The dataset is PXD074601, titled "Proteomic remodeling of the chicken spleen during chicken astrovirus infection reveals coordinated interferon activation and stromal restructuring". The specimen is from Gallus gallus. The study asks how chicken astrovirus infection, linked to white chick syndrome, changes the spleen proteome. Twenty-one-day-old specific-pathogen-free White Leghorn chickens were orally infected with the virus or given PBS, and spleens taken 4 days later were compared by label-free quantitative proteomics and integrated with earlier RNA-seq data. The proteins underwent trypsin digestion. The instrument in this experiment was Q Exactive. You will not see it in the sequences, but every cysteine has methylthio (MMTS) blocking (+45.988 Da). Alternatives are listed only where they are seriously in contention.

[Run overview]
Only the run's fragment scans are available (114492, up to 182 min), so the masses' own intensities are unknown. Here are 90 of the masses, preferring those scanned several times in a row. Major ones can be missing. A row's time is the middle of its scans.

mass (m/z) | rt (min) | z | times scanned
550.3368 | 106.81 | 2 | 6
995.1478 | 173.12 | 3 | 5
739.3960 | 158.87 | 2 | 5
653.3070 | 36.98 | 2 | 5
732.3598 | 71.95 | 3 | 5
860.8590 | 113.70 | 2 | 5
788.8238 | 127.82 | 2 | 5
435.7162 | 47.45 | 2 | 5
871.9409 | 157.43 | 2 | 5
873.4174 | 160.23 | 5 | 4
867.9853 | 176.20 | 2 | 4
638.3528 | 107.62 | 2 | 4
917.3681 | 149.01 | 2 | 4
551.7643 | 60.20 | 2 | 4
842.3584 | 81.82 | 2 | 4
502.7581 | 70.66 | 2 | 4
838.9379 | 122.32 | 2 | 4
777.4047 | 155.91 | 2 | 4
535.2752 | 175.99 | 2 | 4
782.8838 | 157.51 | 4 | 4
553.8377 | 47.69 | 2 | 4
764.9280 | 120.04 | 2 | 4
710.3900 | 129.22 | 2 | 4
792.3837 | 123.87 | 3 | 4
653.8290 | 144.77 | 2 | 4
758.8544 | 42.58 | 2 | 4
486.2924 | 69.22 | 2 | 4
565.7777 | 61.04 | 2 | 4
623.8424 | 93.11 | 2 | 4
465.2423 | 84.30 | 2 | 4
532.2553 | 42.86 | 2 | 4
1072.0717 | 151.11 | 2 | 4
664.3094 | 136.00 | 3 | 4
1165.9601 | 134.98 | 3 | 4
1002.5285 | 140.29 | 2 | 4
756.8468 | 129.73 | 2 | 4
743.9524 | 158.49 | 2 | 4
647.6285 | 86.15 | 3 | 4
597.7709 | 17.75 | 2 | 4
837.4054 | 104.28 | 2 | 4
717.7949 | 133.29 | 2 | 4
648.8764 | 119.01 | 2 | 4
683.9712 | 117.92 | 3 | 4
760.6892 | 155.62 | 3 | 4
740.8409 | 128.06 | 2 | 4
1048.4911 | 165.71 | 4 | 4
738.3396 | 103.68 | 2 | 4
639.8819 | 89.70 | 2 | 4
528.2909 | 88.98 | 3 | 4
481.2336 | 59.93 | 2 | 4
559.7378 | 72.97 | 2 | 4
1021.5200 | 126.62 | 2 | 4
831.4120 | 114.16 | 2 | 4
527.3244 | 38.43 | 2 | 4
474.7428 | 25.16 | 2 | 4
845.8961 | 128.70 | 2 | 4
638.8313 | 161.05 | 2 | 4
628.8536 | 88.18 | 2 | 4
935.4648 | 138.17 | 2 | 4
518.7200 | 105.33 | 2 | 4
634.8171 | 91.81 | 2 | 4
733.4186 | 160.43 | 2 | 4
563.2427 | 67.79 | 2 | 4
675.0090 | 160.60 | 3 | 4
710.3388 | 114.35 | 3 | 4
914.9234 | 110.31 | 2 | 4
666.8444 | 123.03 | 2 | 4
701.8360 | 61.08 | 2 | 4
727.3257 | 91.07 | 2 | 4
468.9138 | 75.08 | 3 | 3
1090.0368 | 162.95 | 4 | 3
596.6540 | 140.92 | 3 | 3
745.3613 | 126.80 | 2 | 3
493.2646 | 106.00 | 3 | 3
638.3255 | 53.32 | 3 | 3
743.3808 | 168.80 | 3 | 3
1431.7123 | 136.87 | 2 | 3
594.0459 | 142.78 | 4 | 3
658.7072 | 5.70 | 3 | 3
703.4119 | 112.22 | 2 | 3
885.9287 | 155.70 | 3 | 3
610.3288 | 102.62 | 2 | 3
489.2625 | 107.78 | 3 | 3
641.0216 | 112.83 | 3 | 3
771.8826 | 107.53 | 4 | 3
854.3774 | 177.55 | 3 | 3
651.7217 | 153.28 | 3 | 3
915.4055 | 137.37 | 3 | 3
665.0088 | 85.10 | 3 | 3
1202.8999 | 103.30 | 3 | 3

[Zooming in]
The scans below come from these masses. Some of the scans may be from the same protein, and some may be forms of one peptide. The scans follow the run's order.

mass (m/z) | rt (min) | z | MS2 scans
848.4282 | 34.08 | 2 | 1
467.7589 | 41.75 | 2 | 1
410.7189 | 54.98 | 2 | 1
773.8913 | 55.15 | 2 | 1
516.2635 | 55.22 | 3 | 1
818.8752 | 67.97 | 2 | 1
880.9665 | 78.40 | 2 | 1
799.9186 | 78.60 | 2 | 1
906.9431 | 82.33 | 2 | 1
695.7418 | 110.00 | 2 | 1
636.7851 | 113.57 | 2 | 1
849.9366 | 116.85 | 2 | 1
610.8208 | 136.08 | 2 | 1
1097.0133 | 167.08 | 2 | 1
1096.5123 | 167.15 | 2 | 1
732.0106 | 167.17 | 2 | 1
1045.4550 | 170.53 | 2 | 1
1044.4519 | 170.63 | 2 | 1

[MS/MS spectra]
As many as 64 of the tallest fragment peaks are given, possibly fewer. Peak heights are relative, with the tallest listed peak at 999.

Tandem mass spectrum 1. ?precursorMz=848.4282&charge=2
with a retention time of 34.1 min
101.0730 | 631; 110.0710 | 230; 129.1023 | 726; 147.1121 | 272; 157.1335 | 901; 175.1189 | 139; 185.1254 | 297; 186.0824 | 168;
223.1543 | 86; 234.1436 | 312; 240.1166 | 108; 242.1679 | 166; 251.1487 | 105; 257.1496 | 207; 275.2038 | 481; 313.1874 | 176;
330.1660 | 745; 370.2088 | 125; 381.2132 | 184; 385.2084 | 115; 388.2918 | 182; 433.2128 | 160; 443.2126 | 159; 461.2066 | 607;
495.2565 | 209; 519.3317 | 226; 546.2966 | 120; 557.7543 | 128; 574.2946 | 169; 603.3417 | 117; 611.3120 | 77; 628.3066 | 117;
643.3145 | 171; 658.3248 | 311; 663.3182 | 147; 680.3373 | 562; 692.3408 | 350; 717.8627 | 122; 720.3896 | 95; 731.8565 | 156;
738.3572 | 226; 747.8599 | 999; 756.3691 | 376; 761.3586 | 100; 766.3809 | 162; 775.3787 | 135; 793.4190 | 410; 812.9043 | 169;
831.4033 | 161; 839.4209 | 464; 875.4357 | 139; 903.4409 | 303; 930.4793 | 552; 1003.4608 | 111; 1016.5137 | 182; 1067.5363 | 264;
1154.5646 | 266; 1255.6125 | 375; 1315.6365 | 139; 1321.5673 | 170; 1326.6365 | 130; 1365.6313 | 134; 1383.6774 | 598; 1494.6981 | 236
Possible sequences:
#1 AIQGATSHHLGQNFSK - 99%
Source protein: Bifunctional glutamate/proline--tRNA ligase (EPRS, A0A3Q2TSP8)
Identified fragments:
y1 +K 147.1121
y2 +S 234.1436
y3 +F 381.2132
y4 +N 495.2565
y6 +GQ 680.3373
y7 +L 793.4190
y8 +H 930.4793
y9 +H 1067.5363
y10 +S 1154.5646
y11 +T 1255.6125
y11²⁺ 628.3066
y12 +A 1326.6365
y13 +G 1383.6774
y13²⁺ 692.3408
y14²⁺ +Q 756.3691
y15²⁺ +I 812.9043
b2 +AI 185.1254
b3 +Q 313.1874
b4 +G 370.2088
b8 766.3809
b9 +H 903.4409
b10 +L 1016.5137
b13 +GQN 1315.6365
b13²⁺ 658.3248
b14²⁺ +F 731.8565
b15²⁺ +S 775.3787
y1-H2O 129.1023
y6-NH3 663.3182
y14-NH3 1494.6981
y14-NH3²⁺ 747.8599
b7-H2O 611.3120
b9-H2O²⁺ 443.2126
a2 157.1335
precursor-H2O²⁺ 839.4209
int. HL-CO 223.1543
int. HL 251.1487
H immonium 110.0710

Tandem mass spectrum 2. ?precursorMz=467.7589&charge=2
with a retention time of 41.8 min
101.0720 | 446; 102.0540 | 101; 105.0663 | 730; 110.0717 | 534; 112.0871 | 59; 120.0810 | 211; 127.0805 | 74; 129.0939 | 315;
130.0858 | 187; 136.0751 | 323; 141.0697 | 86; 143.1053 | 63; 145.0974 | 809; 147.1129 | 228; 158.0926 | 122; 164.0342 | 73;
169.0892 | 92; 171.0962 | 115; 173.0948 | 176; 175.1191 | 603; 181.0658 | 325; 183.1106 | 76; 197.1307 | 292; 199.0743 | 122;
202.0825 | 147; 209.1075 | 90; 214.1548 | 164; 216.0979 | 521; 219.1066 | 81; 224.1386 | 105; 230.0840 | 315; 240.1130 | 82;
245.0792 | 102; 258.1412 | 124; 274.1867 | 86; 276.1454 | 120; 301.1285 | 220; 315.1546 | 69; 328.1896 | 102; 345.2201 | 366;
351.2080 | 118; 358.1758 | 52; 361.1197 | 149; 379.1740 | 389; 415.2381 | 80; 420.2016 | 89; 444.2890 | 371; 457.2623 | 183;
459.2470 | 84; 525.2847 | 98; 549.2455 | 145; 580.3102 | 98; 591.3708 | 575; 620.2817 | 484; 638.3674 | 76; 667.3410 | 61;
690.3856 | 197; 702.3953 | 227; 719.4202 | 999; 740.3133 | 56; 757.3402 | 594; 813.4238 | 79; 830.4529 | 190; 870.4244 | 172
Possible sequences:
#1 SQQFVAVR - 99%
Source protein: Bifunctional glutamate/proline--tRNA ligase (EPRS, A0A3Q2TSP8)
Identified fragments:
y1 +R 175.1191
y2 +V 274.1867
y3 +A 345.2201
y4 +V 444.2890
y5 +F 591.3708
y6 +Q 719.4202
b2 +SQ 216.0979
y1-NH3 158.0926
y6-NH3 702.3953
y7-NH3 830.4529
b2-NH3 199.0743
precursor-NH3²⁺ 459.2470
Q immonium 101.0720
R-NH3 immonium 112.0871
F immonium 120.0810
Likely interfering peptide: TANDMIHAENMR/3 at m/z 468.21, with y3 420.2016, y4 549.2455, y5 620.2817, y6 757.3402, y7 870.4244

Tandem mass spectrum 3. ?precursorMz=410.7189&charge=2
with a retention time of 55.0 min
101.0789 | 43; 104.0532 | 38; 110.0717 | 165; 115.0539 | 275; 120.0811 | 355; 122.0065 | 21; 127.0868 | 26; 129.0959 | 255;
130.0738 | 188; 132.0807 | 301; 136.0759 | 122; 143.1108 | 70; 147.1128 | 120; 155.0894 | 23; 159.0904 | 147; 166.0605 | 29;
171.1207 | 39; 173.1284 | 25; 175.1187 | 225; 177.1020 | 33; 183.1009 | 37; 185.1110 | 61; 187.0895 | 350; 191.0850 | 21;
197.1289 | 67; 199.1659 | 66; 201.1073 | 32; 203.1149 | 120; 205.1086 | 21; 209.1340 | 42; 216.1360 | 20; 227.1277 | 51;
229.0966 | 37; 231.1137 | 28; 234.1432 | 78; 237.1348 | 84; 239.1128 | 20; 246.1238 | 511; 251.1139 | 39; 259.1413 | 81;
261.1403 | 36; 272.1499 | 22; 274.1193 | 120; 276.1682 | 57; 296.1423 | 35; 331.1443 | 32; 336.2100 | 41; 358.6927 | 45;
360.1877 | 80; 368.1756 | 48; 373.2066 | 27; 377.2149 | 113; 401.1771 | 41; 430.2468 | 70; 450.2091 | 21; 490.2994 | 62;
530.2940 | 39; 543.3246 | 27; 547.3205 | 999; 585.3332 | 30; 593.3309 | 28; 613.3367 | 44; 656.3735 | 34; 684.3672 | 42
Possible sequences:
#1 SWGITTR - 98%
Source protein: Bifunctional glutamate/proline--tRNA ligase (EPRS, A0A3Q2TSP8)
Identified fragments:
y1 +R 175.1187
y2 +T 276.1682
y3 +T 377.2149
y4 +I 490.2994
y5 +G 547.3205
b2 +SW 274.1193
b3 +G 331.1443
y2-NH3 259.1413
y3-NH3 360.1877
y5-NH3 530.2940
y6-NH3²⁺ 358.6927
a2 246.1238
int. GITT 373.2066
W immonium 159.0904

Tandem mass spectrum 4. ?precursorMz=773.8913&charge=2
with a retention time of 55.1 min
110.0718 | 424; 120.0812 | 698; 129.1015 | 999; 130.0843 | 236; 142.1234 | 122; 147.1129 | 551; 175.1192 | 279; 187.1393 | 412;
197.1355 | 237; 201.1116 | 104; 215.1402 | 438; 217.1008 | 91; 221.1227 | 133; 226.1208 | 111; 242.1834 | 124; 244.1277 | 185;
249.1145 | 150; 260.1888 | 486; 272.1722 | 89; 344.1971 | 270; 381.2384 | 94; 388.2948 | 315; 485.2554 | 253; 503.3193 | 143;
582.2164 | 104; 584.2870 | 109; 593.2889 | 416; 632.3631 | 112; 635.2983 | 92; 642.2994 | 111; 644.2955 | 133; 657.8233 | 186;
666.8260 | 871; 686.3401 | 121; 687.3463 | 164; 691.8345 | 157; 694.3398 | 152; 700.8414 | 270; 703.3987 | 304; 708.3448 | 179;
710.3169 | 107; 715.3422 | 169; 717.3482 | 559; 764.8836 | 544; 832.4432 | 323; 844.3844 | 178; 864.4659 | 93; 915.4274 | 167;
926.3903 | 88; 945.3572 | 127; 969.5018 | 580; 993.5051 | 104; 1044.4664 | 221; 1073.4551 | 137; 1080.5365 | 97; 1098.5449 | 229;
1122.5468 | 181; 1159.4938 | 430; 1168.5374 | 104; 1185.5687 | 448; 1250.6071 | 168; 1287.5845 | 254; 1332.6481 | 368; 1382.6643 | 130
Possible sequences:
#1 LTFSEHEAEDKLK - 99%
Source protein: Bifunctional glutamate/proline--tRNA ligase (EPRS, A0A3Q2TSP8)
Identified fragments:
y1 +K 147.1129
y3 +KL 388.2948
y4 +D 503.3193
y5 +E 632.3631
y6 +A 703.3987
y7 +E 832.4432
y8 +H 969.5018
y8²⁺ 485.2554
y9 +E 1098.5449
y10 +S 1185.5687
y10²⁺ 593.2889
y11 +F 1332.6481
y11²⁺ 666.8260
y12²⁺ +T 717.3482
b2 +LT 215.1402
b6 715.3422
b7 +E 844.3844
b8 +A 915.4274
b9 +E 1044.4664
b10 +D 1159.4938
b11 +K 1287.5845
b11²⁺ 644.2955
b12²⁺ +L 700.8414
y1-H2O 129.1015
y1-NH3 130.0843
y9-H2O 1080.5365
y10-H2O²⁺ 584.2870
y11-H2O²⁺ 657.8233
y12-H2O²⁺ 708.3448
b3-H2O 344.1971
b11-H2O²⁺ 635.2983
b12-H2O 1382.6643
b12-H2O²⁺ 691.8345
a6 687.3463
precursor-H2O²⁺ 764.8836
int. DK 244.1277
H immonium 110.0718
F immonium 120.0812

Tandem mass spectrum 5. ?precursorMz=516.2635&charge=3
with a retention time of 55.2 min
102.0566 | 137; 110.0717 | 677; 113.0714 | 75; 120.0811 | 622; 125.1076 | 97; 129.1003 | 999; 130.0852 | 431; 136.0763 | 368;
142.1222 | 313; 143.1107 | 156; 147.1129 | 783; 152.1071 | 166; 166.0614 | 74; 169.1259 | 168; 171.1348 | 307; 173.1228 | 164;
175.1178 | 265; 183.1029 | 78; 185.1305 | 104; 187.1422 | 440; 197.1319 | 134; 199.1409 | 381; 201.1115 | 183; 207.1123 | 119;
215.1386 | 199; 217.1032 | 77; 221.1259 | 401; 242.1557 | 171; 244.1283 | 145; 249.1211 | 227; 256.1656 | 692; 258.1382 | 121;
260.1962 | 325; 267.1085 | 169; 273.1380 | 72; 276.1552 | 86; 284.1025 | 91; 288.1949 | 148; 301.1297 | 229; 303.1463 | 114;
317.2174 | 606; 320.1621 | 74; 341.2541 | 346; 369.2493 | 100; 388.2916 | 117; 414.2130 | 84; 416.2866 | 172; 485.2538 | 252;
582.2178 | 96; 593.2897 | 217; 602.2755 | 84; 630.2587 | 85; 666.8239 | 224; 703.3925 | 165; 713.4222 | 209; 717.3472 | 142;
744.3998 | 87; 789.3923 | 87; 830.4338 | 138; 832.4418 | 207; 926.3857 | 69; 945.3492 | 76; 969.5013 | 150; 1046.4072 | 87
Same neutral mass as scan 4, in a different charge state and at about the same time. Shared peaks include that scan's y3, y6, y7, y8, y8²⁺, y10²⁺, y11²⁺ and y12²⁺.
Possible sequences:
#1 LTFSEHEAEDKLK - 99%
Source protein: Bifunctional glutamate/proline--tRNA ligase (EPRS, A0A3Q2TSP8)
Identified fragments:
y1 +K 147.1129
y2 +L 260.1962
y3 +K 388.2916
y6 +AED 703.3925
y7 +E 832.4418
y8 +H 969.5013
y8²⁺ 485.2538
y10²⁺ +SE 593.2897
y11²⁺ +F 666.8239
y12²⁺ +T 717.3472
b2 +LT 215.1386
y1-H2O 129.1003
y1-NH3 130.0852
a2 187.1422
H immonium 110.0717
F immonium 120.0811

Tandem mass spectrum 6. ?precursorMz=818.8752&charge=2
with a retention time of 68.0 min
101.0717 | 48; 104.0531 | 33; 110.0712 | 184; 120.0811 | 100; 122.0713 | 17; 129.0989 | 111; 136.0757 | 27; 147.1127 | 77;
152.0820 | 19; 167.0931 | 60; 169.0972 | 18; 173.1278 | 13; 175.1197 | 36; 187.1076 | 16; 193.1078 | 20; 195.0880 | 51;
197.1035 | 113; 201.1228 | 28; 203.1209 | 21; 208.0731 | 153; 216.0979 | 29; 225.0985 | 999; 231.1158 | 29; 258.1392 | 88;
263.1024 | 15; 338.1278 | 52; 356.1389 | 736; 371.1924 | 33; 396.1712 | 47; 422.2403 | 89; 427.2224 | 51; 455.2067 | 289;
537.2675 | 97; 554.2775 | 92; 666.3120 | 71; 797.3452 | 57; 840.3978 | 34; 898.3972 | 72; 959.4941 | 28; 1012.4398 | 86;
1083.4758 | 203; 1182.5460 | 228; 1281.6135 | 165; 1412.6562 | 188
Possible sequences:
#1 SHMVVANTMEDFQK - 99%
Source protein: Bifunctional glutamate/proline--tRNA ligase (EPRS, A0A3Q2TSP8)
Identified fragments:
y1 +K 147.1127
y3 +FQ 422.2403
y4 +D 537.2675
y5 +E 666.3120
y6 +M 797.3452
y7 +T 898.3972
y8 +N 1012.4398
y9 +A 1083.4758
y10 +V 1182.5460
y11 +V 1281.6135
y12 +M 1412.6562
b2 +SH 225.0985
b3 +M 356.1389
b4 +V 455.2067
b5 +V 554.2775
b8 +ANT 840.3978
b3-H2O 338.1278
a2 197.1035
int. MV-CO 203.1209
int. NT 216.0979
int. MV 231.1158
int. DF 263.1024
Q immonium 101.0717
M immonium 104.0531
H immonium 110.0712
F immonium 120.0811

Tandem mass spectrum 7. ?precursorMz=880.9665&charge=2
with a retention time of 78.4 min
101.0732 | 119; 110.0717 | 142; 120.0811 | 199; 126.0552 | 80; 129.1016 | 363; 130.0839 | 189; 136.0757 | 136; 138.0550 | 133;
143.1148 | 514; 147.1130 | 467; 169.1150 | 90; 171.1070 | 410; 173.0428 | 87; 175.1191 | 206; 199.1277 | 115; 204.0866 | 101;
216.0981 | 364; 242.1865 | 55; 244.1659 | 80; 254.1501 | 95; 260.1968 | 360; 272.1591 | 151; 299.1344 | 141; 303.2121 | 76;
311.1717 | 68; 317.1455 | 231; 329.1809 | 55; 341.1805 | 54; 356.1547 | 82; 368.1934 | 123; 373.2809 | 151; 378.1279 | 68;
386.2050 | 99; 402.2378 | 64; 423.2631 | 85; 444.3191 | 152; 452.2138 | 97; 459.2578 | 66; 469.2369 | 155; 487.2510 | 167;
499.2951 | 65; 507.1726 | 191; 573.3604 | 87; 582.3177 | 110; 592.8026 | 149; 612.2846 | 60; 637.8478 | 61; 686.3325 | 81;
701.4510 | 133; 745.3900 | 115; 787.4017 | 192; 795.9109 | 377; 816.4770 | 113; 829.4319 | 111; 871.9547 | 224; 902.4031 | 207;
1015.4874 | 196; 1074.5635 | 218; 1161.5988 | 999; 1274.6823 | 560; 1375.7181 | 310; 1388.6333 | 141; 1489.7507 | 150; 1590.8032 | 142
Possible sequences:
#1 GITNTLSEEDKEALLK - 99%
Source protein: Bifunctional glutamate/proline--tRNA ligase (EPRS, A0A3Q2TSP8)
Identified fragments:
y1 +K 147.1130
y2 +L 260.1968
y3 +L 373.2809
y4 +A 444.3191
y5 +E 573.3604
y6 +K 701.4510
y7 +D 816.4770
y9 +EE 1074.5635
y10 +S 1161.5988
y11 +L 1274.6823
y11²⁺ 637.8478
y12 +T 1375.7181
y13 +N 1489.7507
y13²⁺ 745.3900
y14 +T 1590.8032
y14²⁺ 795.9109
b3 +GIT 272.1591
b4 +N 386.2050
b5 +T 487.2510
b13 1388.6333
y1-H2O 129.1016
y1-NH3 130.0839
y2-H2O 242.1865
y14-NH3²⁺ 787.4017
b3-H2O 254.1501
b4-H2O 368.1934
b5-H2O 469.2369
b6-H2O 582.3177
a3 244.1659
a5 459.2578
precursor-H2O²⁺ 871.9547
int. TN 216.0981
int. TNT-H2O 299.1344
int. ITN-H2O 311.1717
int. TNT 317.1455
int. ITN 329.1809

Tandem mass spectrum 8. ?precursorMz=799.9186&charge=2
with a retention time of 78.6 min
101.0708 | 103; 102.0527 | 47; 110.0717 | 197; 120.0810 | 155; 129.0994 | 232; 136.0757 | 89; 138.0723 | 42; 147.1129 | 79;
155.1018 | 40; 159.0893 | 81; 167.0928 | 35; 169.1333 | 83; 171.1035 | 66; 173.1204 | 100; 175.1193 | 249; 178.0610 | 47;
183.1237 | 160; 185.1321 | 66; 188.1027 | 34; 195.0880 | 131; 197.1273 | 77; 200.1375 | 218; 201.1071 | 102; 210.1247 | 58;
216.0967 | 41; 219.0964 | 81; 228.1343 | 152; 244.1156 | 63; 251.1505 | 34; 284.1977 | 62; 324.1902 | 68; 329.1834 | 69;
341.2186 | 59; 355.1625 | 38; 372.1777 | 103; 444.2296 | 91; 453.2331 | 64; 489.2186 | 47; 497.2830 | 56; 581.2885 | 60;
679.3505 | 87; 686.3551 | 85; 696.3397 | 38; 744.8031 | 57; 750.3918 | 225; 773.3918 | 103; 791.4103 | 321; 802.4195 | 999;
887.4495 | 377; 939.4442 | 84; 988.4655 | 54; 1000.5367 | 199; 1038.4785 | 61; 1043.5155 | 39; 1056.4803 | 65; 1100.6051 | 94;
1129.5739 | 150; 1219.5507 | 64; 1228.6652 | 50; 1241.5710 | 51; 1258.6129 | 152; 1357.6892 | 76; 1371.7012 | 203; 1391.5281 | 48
Possible sequences:
#1 QVLEEIHANLYNR - 99%
Source protein: Bifunctional glutamate/proline--tRNA ligase (EPRS, A0A3Q2TSP8)
Identified fragments:
y1 +R 175.1193
y5 679.3505
y6 +A 750.3918
y7 +H 887.4495
y7²⁺ 444.2296
y8 +I 1000.5367
y9 +E 1129.5739
y10 +E 1258.6129
y11 +L 1371.7012
y11²⁺ 686.3551
b2 +QV 228.1343
b3 +L 341.2186
b2-H2O 210.1247
b3-NH3 324.1902
b4-NH3 453.2331
b5-H2O 581.2885
a1 101.0708
a2 200.1375
precursor-NH3²⁺ 791.4103
int. IH 251.1505
int. LEE 372.1777
H immonium 110.0717
Y immonium 136.0757

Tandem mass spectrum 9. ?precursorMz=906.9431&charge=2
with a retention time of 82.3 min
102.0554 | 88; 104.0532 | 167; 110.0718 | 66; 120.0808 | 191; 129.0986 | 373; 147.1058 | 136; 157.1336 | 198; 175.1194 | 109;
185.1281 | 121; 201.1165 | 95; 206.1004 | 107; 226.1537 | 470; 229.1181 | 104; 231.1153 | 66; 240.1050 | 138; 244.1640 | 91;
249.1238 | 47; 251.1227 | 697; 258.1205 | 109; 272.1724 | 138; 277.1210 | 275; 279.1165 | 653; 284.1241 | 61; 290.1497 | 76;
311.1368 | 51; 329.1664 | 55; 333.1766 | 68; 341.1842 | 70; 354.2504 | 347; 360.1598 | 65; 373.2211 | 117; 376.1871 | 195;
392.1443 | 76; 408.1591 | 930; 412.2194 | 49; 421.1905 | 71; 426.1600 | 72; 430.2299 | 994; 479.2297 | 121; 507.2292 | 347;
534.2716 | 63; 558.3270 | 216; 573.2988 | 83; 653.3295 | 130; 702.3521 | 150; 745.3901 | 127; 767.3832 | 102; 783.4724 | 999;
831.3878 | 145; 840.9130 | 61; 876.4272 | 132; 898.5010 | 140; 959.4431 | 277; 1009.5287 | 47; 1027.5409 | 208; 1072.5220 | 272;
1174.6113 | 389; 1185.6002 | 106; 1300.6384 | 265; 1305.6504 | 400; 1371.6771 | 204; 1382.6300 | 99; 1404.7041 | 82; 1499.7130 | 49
Possible sequences:
#1 MFEVMFEDPKKPGEK at M+1 - 99%
Source protein: Bifunctional glutamate/proline--tRNA ligase (EPRS, A0A3Q2TSP8)
Identified fragments:
y3 +GEK 333.1766
y4 +P 430.2299
y5 +K 558.3270
y7 +PK 783.4724
y8 +D 898.5010
y9 +E 1027.5409
y10 +F 1174.6113
y11 +M 1305.6504
y11²⁺ 653.3295
y13²⁺ +EV 767.3832
y14²⁺ +F 840.9130
b2 +MF 279.1165
b3 +E 408.1591
b4 +V 507.2292
y4-H2O 412.2194
y9-H2O 1009.5287
a2 251.1227
a4 479.2297
int. PK 226.1537
int. EV 229.1181
int. VM 231.1153
int. FE-CO 249.1238
int. FE 277.1210
int. PGE 284.1241
int. DPK 341.1842
int. PKK 354.2504
int. EVM 360.1598
int. FEV 376.1871
int. FED 392.1443
E immonium 102.0554
M immonium 104.0532
F immonium 120.0808

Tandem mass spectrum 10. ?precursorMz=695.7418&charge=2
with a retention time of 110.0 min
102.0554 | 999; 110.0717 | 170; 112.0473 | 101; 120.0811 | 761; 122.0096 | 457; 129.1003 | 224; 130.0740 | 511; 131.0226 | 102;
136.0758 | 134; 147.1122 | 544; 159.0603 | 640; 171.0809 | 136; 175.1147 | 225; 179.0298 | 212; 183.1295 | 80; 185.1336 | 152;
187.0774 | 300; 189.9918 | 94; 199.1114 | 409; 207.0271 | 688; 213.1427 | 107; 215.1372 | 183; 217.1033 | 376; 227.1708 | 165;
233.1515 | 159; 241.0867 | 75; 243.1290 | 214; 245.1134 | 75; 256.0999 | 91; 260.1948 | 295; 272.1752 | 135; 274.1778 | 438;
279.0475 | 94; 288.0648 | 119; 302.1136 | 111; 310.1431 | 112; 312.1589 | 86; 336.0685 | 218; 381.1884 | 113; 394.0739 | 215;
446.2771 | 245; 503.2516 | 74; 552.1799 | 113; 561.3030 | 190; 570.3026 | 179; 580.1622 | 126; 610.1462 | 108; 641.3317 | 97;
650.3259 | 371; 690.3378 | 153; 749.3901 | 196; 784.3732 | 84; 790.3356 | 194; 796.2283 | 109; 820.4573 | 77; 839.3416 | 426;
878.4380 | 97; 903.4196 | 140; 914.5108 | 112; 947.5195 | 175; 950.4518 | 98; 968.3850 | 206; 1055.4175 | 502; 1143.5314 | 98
Possible sequences:
#1 CGESECEDWIK - 99%
Source protein: Bifunctional glutamate/proline--tRNA ligase (EPRS, A0A3Q2TSP8)
Identified fragments:
y1 +K 147.1122
y2 +I 260.1948
y3 +W 446.2771
y4 +D 561.3030
y5 +E 690.3378
y6 +C 839.3416
y7 +E 968.3850
y8 +S 1055.4175
b2 +CG 207.0271
b3 +E 336.0685
a1 122.0096
a2 179.0298
int. CED 394.0739
E immonium 102.0554

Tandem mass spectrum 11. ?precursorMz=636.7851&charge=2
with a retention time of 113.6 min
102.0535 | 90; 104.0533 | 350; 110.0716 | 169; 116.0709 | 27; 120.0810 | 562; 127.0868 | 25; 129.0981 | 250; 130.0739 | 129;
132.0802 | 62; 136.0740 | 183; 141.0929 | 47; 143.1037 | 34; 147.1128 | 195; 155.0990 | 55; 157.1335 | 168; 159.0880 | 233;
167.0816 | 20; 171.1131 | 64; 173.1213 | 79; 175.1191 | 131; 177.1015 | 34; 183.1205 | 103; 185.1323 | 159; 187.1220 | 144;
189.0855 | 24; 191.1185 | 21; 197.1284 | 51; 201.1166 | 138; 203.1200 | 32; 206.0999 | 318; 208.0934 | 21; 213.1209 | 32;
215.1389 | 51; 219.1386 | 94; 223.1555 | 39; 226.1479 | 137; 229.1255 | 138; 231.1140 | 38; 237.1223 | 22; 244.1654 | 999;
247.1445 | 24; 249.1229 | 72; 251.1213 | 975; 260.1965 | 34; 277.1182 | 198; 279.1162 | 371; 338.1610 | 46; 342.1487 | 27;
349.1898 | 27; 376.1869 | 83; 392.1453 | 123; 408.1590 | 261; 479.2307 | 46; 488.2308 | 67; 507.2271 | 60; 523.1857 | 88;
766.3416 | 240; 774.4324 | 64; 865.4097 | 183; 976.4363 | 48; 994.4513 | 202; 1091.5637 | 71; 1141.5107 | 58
Possible sequences:
#1 MFEVMFEDPK - 99%
Source protein: Bifunctional glutamate/proline--tRNA ligase (EPRS, A0A3Q2TSP8)
Identified fragments:
y1 +K 147.1128
y2 +P 244.1654
y4 +ED 488.2308
y6 +MF 766.3416
y7 +V 865.4097
y8 +E 994.4513
y9 +F 1141.5107
b2 +MF 279.1162
b3 +E 408.1590
b4 +V 507.2271
y8-H2O 976.4363
a2 251.1213
a4 479.2307
int. VM-CO 203.1200
int. VM 231.1140
int. FE-CO 249.1229
int. FE 277.1182
int. FEV 376.1869
int. FED 392.1453
int. MFED 523.1857
E immonium 102.0535
M immonium 104.0533
F immonium 120.0810

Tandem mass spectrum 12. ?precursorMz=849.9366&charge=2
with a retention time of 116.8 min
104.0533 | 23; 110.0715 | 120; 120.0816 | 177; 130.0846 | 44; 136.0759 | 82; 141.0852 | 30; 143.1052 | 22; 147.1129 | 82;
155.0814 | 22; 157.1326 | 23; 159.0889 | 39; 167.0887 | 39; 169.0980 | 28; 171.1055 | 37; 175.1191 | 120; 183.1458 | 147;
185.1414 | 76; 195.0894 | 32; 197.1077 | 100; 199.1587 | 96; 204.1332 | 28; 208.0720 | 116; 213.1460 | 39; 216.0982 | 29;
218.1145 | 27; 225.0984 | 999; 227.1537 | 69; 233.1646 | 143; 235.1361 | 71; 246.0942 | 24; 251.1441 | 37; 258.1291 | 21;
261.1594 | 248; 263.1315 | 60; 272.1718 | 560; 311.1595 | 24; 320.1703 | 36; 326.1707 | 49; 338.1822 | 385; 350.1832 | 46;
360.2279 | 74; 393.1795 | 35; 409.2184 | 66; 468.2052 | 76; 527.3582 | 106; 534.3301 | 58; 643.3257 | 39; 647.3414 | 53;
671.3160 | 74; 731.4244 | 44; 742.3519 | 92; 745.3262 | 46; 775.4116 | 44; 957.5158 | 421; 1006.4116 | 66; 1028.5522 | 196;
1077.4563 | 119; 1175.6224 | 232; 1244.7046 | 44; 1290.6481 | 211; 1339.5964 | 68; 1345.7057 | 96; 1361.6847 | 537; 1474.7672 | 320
Possible sequences:
#1 SHIADFAPEVAWVTR - 99%
Source protein: Bifunctional glutamate/proline--tRNA ligase (EPRS, A0A3Q2TSP8)
Identified fragments:
y1 +R 175.1191
y6 731.4244
y8 +PE 957.5158
y9 +A 1028.5522
y10 +F 1175.6224
y11 +D 1290.6481
y12 +A 1361.6847
y13 +I 1474.7672
b2 +SH 225.0984
b3 +I 338.1822
b4 +A 409.2184
b6 +DF 671.3160
b7 +A 742.3519
b3-H2O 320.1703
int. AP 169.0980
int. PEV 326.1707
H immonium 110.0715
F immonium 120.0816

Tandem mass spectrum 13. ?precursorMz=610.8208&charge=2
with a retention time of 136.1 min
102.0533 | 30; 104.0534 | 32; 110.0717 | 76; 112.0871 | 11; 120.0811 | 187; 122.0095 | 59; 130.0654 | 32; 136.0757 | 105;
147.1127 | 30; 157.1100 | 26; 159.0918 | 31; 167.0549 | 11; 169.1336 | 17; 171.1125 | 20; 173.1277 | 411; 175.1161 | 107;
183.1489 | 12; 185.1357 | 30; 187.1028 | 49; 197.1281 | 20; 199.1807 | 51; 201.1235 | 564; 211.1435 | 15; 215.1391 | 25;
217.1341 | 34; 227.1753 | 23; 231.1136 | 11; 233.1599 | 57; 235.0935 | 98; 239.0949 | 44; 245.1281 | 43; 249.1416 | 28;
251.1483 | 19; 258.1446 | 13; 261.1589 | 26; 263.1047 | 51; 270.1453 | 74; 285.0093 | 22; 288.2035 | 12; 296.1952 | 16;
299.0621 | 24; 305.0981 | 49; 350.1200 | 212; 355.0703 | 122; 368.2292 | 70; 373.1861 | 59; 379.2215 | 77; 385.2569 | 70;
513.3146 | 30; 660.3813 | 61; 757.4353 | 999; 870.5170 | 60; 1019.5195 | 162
Possible sequences:
#1 SLCIPFQPLR at M+1 - 99%
Source protein: Bifunctional glutamate/proline--tRNA ligase (EPRS, A0A3Q2TSP8)
Identified fragments:
y1 +R 175.1161
y2 +L 288.2035
y3 +P 385.2569
y4 +Q 513.3146
y5 +F 660.3813
y6 +P 757.4353
y6²⁺ 379.2215
y7 +I 870.5170
y8 +C 1019.5195
b2 +SL 201.1235
b3 +C 350.1200
y1-H2O 157.1100
y3-NH3 368.2292
a2 173.1277
int. IP-CO 183.1489
int. IP 211.1435
int. PF-CO 217.1341
int. PF 245.1281
int. PFQ 373.1861
R-NH3 immonium 112.0871
F immonium 120.0811

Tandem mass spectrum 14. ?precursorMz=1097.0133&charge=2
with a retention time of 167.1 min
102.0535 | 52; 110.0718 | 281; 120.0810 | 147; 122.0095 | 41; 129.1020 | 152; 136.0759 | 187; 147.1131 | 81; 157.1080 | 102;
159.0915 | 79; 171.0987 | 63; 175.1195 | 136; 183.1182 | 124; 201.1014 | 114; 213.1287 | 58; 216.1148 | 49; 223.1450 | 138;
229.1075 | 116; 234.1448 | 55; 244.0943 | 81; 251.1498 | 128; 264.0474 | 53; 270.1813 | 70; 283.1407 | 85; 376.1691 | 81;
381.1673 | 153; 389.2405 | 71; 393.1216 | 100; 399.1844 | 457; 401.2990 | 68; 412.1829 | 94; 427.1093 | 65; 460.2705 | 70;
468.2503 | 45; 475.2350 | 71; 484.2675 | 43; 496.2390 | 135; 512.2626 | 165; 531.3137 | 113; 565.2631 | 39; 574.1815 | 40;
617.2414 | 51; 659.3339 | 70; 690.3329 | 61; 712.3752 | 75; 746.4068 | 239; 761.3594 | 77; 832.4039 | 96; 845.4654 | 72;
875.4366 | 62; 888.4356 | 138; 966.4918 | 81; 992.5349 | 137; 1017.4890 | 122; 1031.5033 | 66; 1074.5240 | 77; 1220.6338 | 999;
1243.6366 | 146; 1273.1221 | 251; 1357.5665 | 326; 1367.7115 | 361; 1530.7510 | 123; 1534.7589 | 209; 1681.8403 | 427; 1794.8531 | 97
Possible sequences:
#1 LGVENCYFPMFVSQAALEK at M+1 - 90%
#2 LGVEN[+0.9840]CYFPMFVSQAALEK - 5%
Source protein: Bifunctional glutamate/proline--tRNA ligase (EPRS, A0A3Q2TSP8)
Identified fragments for the leading candidate:
y1 +K 147.1131
y3 +LE 389.2405
y4 +A 460.2705
y5 +A 531.3137
y7 +SQ 746.4068
y8 +V 845.4654
y9 +F 992.5349
y11 +PM 1220.6338
y12 +F 1367.7115
y13 +Y 1530.7510
b3 +LGV 270.1813
y1-H2O 129.1020
b5-NH3 496.2390
int. FPM 376.1691
int. NCY 427.1093
int. PMFV 475.2350
int. NCYF 574.1815
int. PMFVSQ 690.3329
E immonium 102.0535
F immonium 120.0810
Y immonium 136.0759

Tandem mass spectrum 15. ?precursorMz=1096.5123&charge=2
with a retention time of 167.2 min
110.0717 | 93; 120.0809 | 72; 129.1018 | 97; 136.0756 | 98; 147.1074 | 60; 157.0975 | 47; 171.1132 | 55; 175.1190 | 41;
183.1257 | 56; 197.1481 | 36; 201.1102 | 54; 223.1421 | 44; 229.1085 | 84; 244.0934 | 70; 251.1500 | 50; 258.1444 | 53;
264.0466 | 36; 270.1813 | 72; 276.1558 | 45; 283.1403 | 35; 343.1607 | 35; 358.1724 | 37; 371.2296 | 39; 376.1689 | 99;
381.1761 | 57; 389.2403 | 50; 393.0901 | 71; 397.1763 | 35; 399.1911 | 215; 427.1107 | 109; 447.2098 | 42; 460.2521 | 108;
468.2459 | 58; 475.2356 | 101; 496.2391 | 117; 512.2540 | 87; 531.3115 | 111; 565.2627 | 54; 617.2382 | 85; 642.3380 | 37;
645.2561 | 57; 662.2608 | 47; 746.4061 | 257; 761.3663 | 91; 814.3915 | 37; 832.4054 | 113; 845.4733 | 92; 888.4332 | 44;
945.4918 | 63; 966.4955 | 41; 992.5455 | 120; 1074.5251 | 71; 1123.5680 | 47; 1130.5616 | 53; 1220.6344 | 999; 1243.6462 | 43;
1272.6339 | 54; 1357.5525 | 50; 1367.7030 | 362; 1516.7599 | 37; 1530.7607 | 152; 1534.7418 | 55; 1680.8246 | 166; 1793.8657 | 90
Possible sequences:
#1 LGVENCYFPMFVSQAALEK - 99%
Source protein: Bifunctional glutamate/proline--tRNA ligase (EPRS, A0A3Q2TSP8)
Identified fragments:
y2 +EK 276.1558
y3 +L 389.2403
y5 +AA 531.3115
y7 +SQ 746.4061
y8 +V 845.4733
y9 +F 992.5455
y10 +M 1123.5680
y11 +P 1220.6344
y12 +F 1367.7030
y13 +Y 1530.7607
b2 +LG 171.1132
b3 +V 270.1813
b6 +ENC 662.2608
y1-H2O 129.1018
y2-H2O 258.1444
y3-H2O 371.2296
y6-NH3 642.3380
b5-NH3 496.2391
int. GV 157.0975
int. EN 244.0934
int. NC 264.0466
int. VEN 343.1607
int. SQAA 358.1724
int. FPM 376.1689
int. ENC 393.0901
int. NCY 427.1107
int. PMFV 475.2356
F immonium 120.0809
Y immonium 136.0756

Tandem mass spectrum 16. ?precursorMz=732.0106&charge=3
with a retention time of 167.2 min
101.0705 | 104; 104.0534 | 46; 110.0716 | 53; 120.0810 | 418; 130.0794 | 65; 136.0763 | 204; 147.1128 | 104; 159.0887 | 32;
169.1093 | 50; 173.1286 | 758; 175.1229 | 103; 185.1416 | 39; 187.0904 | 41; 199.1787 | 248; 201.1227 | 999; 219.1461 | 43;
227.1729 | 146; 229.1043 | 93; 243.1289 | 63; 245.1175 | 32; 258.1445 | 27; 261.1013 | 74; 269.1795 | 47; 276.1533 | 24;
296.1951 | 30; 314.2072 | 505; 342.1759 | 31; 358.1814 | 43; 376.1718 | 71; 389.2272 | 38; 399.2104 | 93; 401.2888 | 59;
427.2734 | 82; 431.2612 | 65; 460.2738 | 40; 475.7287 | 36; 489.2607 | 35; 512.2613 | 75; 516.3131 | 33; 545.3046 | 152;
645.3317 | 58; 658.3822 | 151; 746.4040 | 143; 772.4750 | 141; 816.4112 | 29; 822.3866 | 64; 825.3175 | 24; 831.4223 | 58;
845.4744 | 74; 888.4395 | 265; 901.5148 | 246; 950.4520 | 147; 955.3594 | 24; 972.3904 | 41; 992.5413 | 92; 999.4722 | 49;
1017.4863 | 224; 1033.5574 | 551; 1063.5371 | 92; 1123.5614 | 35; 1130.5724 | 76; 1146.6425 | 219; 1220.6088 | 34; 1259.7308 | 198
Possible sequences:
#1 LGVENCYFPMFVSQAALEK at M+2 - 90%
Source protein: Bifunctional glutamate/proline--tRNA ligase (EPRS, A0A3Q2TSP8)
Identified fragments:
y1 +K 147.1128
y2 +E 276.1533
y4 +AL 460.2738
y7 +SQA 746.4040
y8 +V 845.4744
y9 +F 992.5413
y10 +M 1123.5614
y11 +P 1220.6088
b7 825.3175
b8 +F 972.3904
y2-H2O 258.1445
b8-NH3 955.3594
Q immonium 101.0705
M immonium 104.0534
F immonium 120.0810
Y immonium 136.0763

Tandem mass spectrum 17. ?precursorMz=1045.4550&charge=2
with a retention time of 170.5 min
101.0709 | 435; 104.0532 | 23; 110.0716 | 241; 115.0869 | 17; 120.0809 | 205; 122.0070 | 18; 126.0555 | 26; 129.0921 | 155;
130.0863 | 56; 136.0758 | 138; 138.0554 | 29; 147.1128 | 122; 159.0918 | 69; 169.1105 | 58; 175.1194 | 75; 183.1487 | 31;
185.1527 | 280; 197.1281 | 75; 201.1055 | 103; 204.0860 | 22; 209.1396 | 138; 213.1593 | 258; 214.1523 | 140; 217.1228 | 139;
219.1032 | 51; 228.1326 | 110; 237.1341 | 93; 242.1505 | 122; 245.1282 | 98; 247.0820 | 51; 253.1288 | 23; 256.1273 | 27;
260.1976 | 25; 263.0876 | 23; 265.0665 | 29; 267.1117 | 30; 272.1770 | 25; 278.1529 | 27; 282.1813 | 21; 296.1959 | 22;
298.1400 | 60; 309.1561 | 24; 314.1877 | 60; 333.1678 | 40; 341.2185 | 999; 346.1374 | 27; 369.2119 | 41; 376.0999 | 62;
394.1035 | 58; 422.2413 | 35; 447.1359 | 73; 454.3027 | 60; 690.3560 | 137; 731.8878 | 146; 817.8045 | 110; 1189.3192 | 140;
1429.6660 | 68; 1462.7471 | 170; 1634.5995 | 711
Possible sequences:
#1 IVQIPFCGESECEDWIK at M+2 - 85%
Source protein: Bifunctional glutamate/proline--tRNA ligase (EPRS, A0A3Q2TSP8)
Identified fragments:
y1 +K 147.1128
y2 +I 260.1976
y13 1634.5995
y13²⁺ 817.8045
b2 +IV 213.1593
b3 +Q 341.2185
b4 +I 454.3027
y1-NH3 130.0863
int. VQ 228.1326
int. QI 242.1505
int. PF 245.1282
Q immonium 101.0709
F immonium 120.0809
W immonium 159.0918

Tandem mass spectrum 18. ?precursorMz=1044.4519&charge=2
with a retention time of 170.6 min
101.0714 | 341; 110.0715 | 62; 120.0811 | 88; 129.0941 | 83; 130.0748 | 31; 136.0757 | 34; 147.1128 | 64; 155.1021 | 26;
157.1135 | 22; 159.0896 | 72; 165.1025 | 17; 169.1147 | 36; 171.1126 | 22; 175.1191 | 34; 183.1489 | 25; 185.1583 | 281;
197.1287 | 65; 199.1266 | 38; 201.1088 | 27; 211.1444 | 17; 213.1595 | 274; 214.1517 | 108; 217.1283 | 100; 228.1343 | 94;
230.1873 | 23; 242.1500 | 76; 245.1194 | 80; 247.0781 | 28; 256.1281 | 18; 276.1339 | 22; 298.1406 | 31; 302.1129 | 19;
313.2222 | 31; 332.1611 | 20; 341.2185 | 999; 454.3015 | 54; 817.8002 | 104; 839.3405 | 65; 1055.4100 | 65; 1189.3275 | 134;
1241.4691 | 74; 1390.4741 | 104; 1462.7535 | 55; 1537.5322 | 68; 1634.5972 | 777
Compared with scan 10, the neutral mass is about 697.42 Da heavier. Recurring here: that scan's y1, y6 and y8.
Possible sequences:
#1 IVQIPFCGESECEDWIK - 99%
Source protein: Bifunctional glutamate/proline--tRNA ligase (EPRS, A0A3Q2TSP8)
Identified fragments:
y1 +K 147.1128
y6 839.3405
y8 +SE 1055.4100
y10 +GE 1241.4691
y11 +C 1390.4741
y12 +F 1537.5322
y13 +P 1634.5972
y13²⁺ 817.8002
b2 +IV 213.1595
b3 +Q 341.2185
b4 +I 454.3015
a3 313.2222
int. IP-CO 183.1489
int. IP 211.1444
int. VQ 228.1343
int. QI 242.1500
int. DW 302.1129
Q immonium 101.0714
F immonium 120.0811
W immonium 159.0896

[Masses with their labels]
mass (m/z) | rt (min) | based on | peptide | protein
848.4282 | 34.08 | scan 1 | AIQGATSHHLGQNFSK | EPRS
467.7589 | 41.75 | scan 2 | SQQFVAVR | EPRS
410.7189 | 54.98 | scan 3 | SWGITTR | EPRS
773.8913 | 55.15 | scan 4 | LTFSEHEAEDKLK | EPRS
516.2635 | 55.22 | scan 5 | LTFSEHEAEDKLK | EPRS
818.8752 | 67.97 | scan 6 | SHMVVANTMEDFQK | EPRS
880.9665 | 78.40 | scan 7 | GITNTLSEEDKEALLK | EPRS
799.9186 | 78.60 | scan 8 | QVLEEIHANLYNR | EPRS
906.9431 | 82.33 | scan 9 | MFEVMFEDPKKPGEK at M+1 | EPRS
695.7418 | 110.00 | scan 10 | CGESECEDWIK | EPRS
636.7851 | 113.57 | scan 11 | MFEVMFEDPK | EPRS
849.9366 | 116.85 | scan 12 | SHIADFAPEVAWVTR | EPRS
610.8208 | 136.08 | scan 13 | SLCIPFQPLR at M+1 | EPRS
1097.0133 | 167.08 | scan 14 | LGVENCYFPMFVSQAALEK at M+1 | EPRS
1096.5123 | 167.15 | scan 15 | LGVENCYFPMFVSQAALEK | EPRS
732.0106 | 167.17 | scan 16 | LGVENCYFPMFVSQAALEK at M+2 | EPRS
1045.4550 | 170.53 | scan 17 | IVQIPFCGESECEDWIK at M+2 | EPRS
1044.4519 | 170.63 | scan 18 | IVQIPFCGESECEDWIK | EPRS

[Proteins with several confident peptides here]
- Scans 1, 2, 3, 4, 5, 6, 7, 8, 9, 10, 11, 12, 13, 14, 15, 16, 17 and 18: 14 peptides of Bifunctional glutamate/proline--tRNA ligase (EPRS, A0A3Q2TSP8). These scans cover residues 1248-1266, 1269-1283, 1412-1442, 1449-1455, 1487-1502, 1553-1560, 1567-1592, 1599-1612, 1619-1635 and 1655-1664 of its 1689 residues.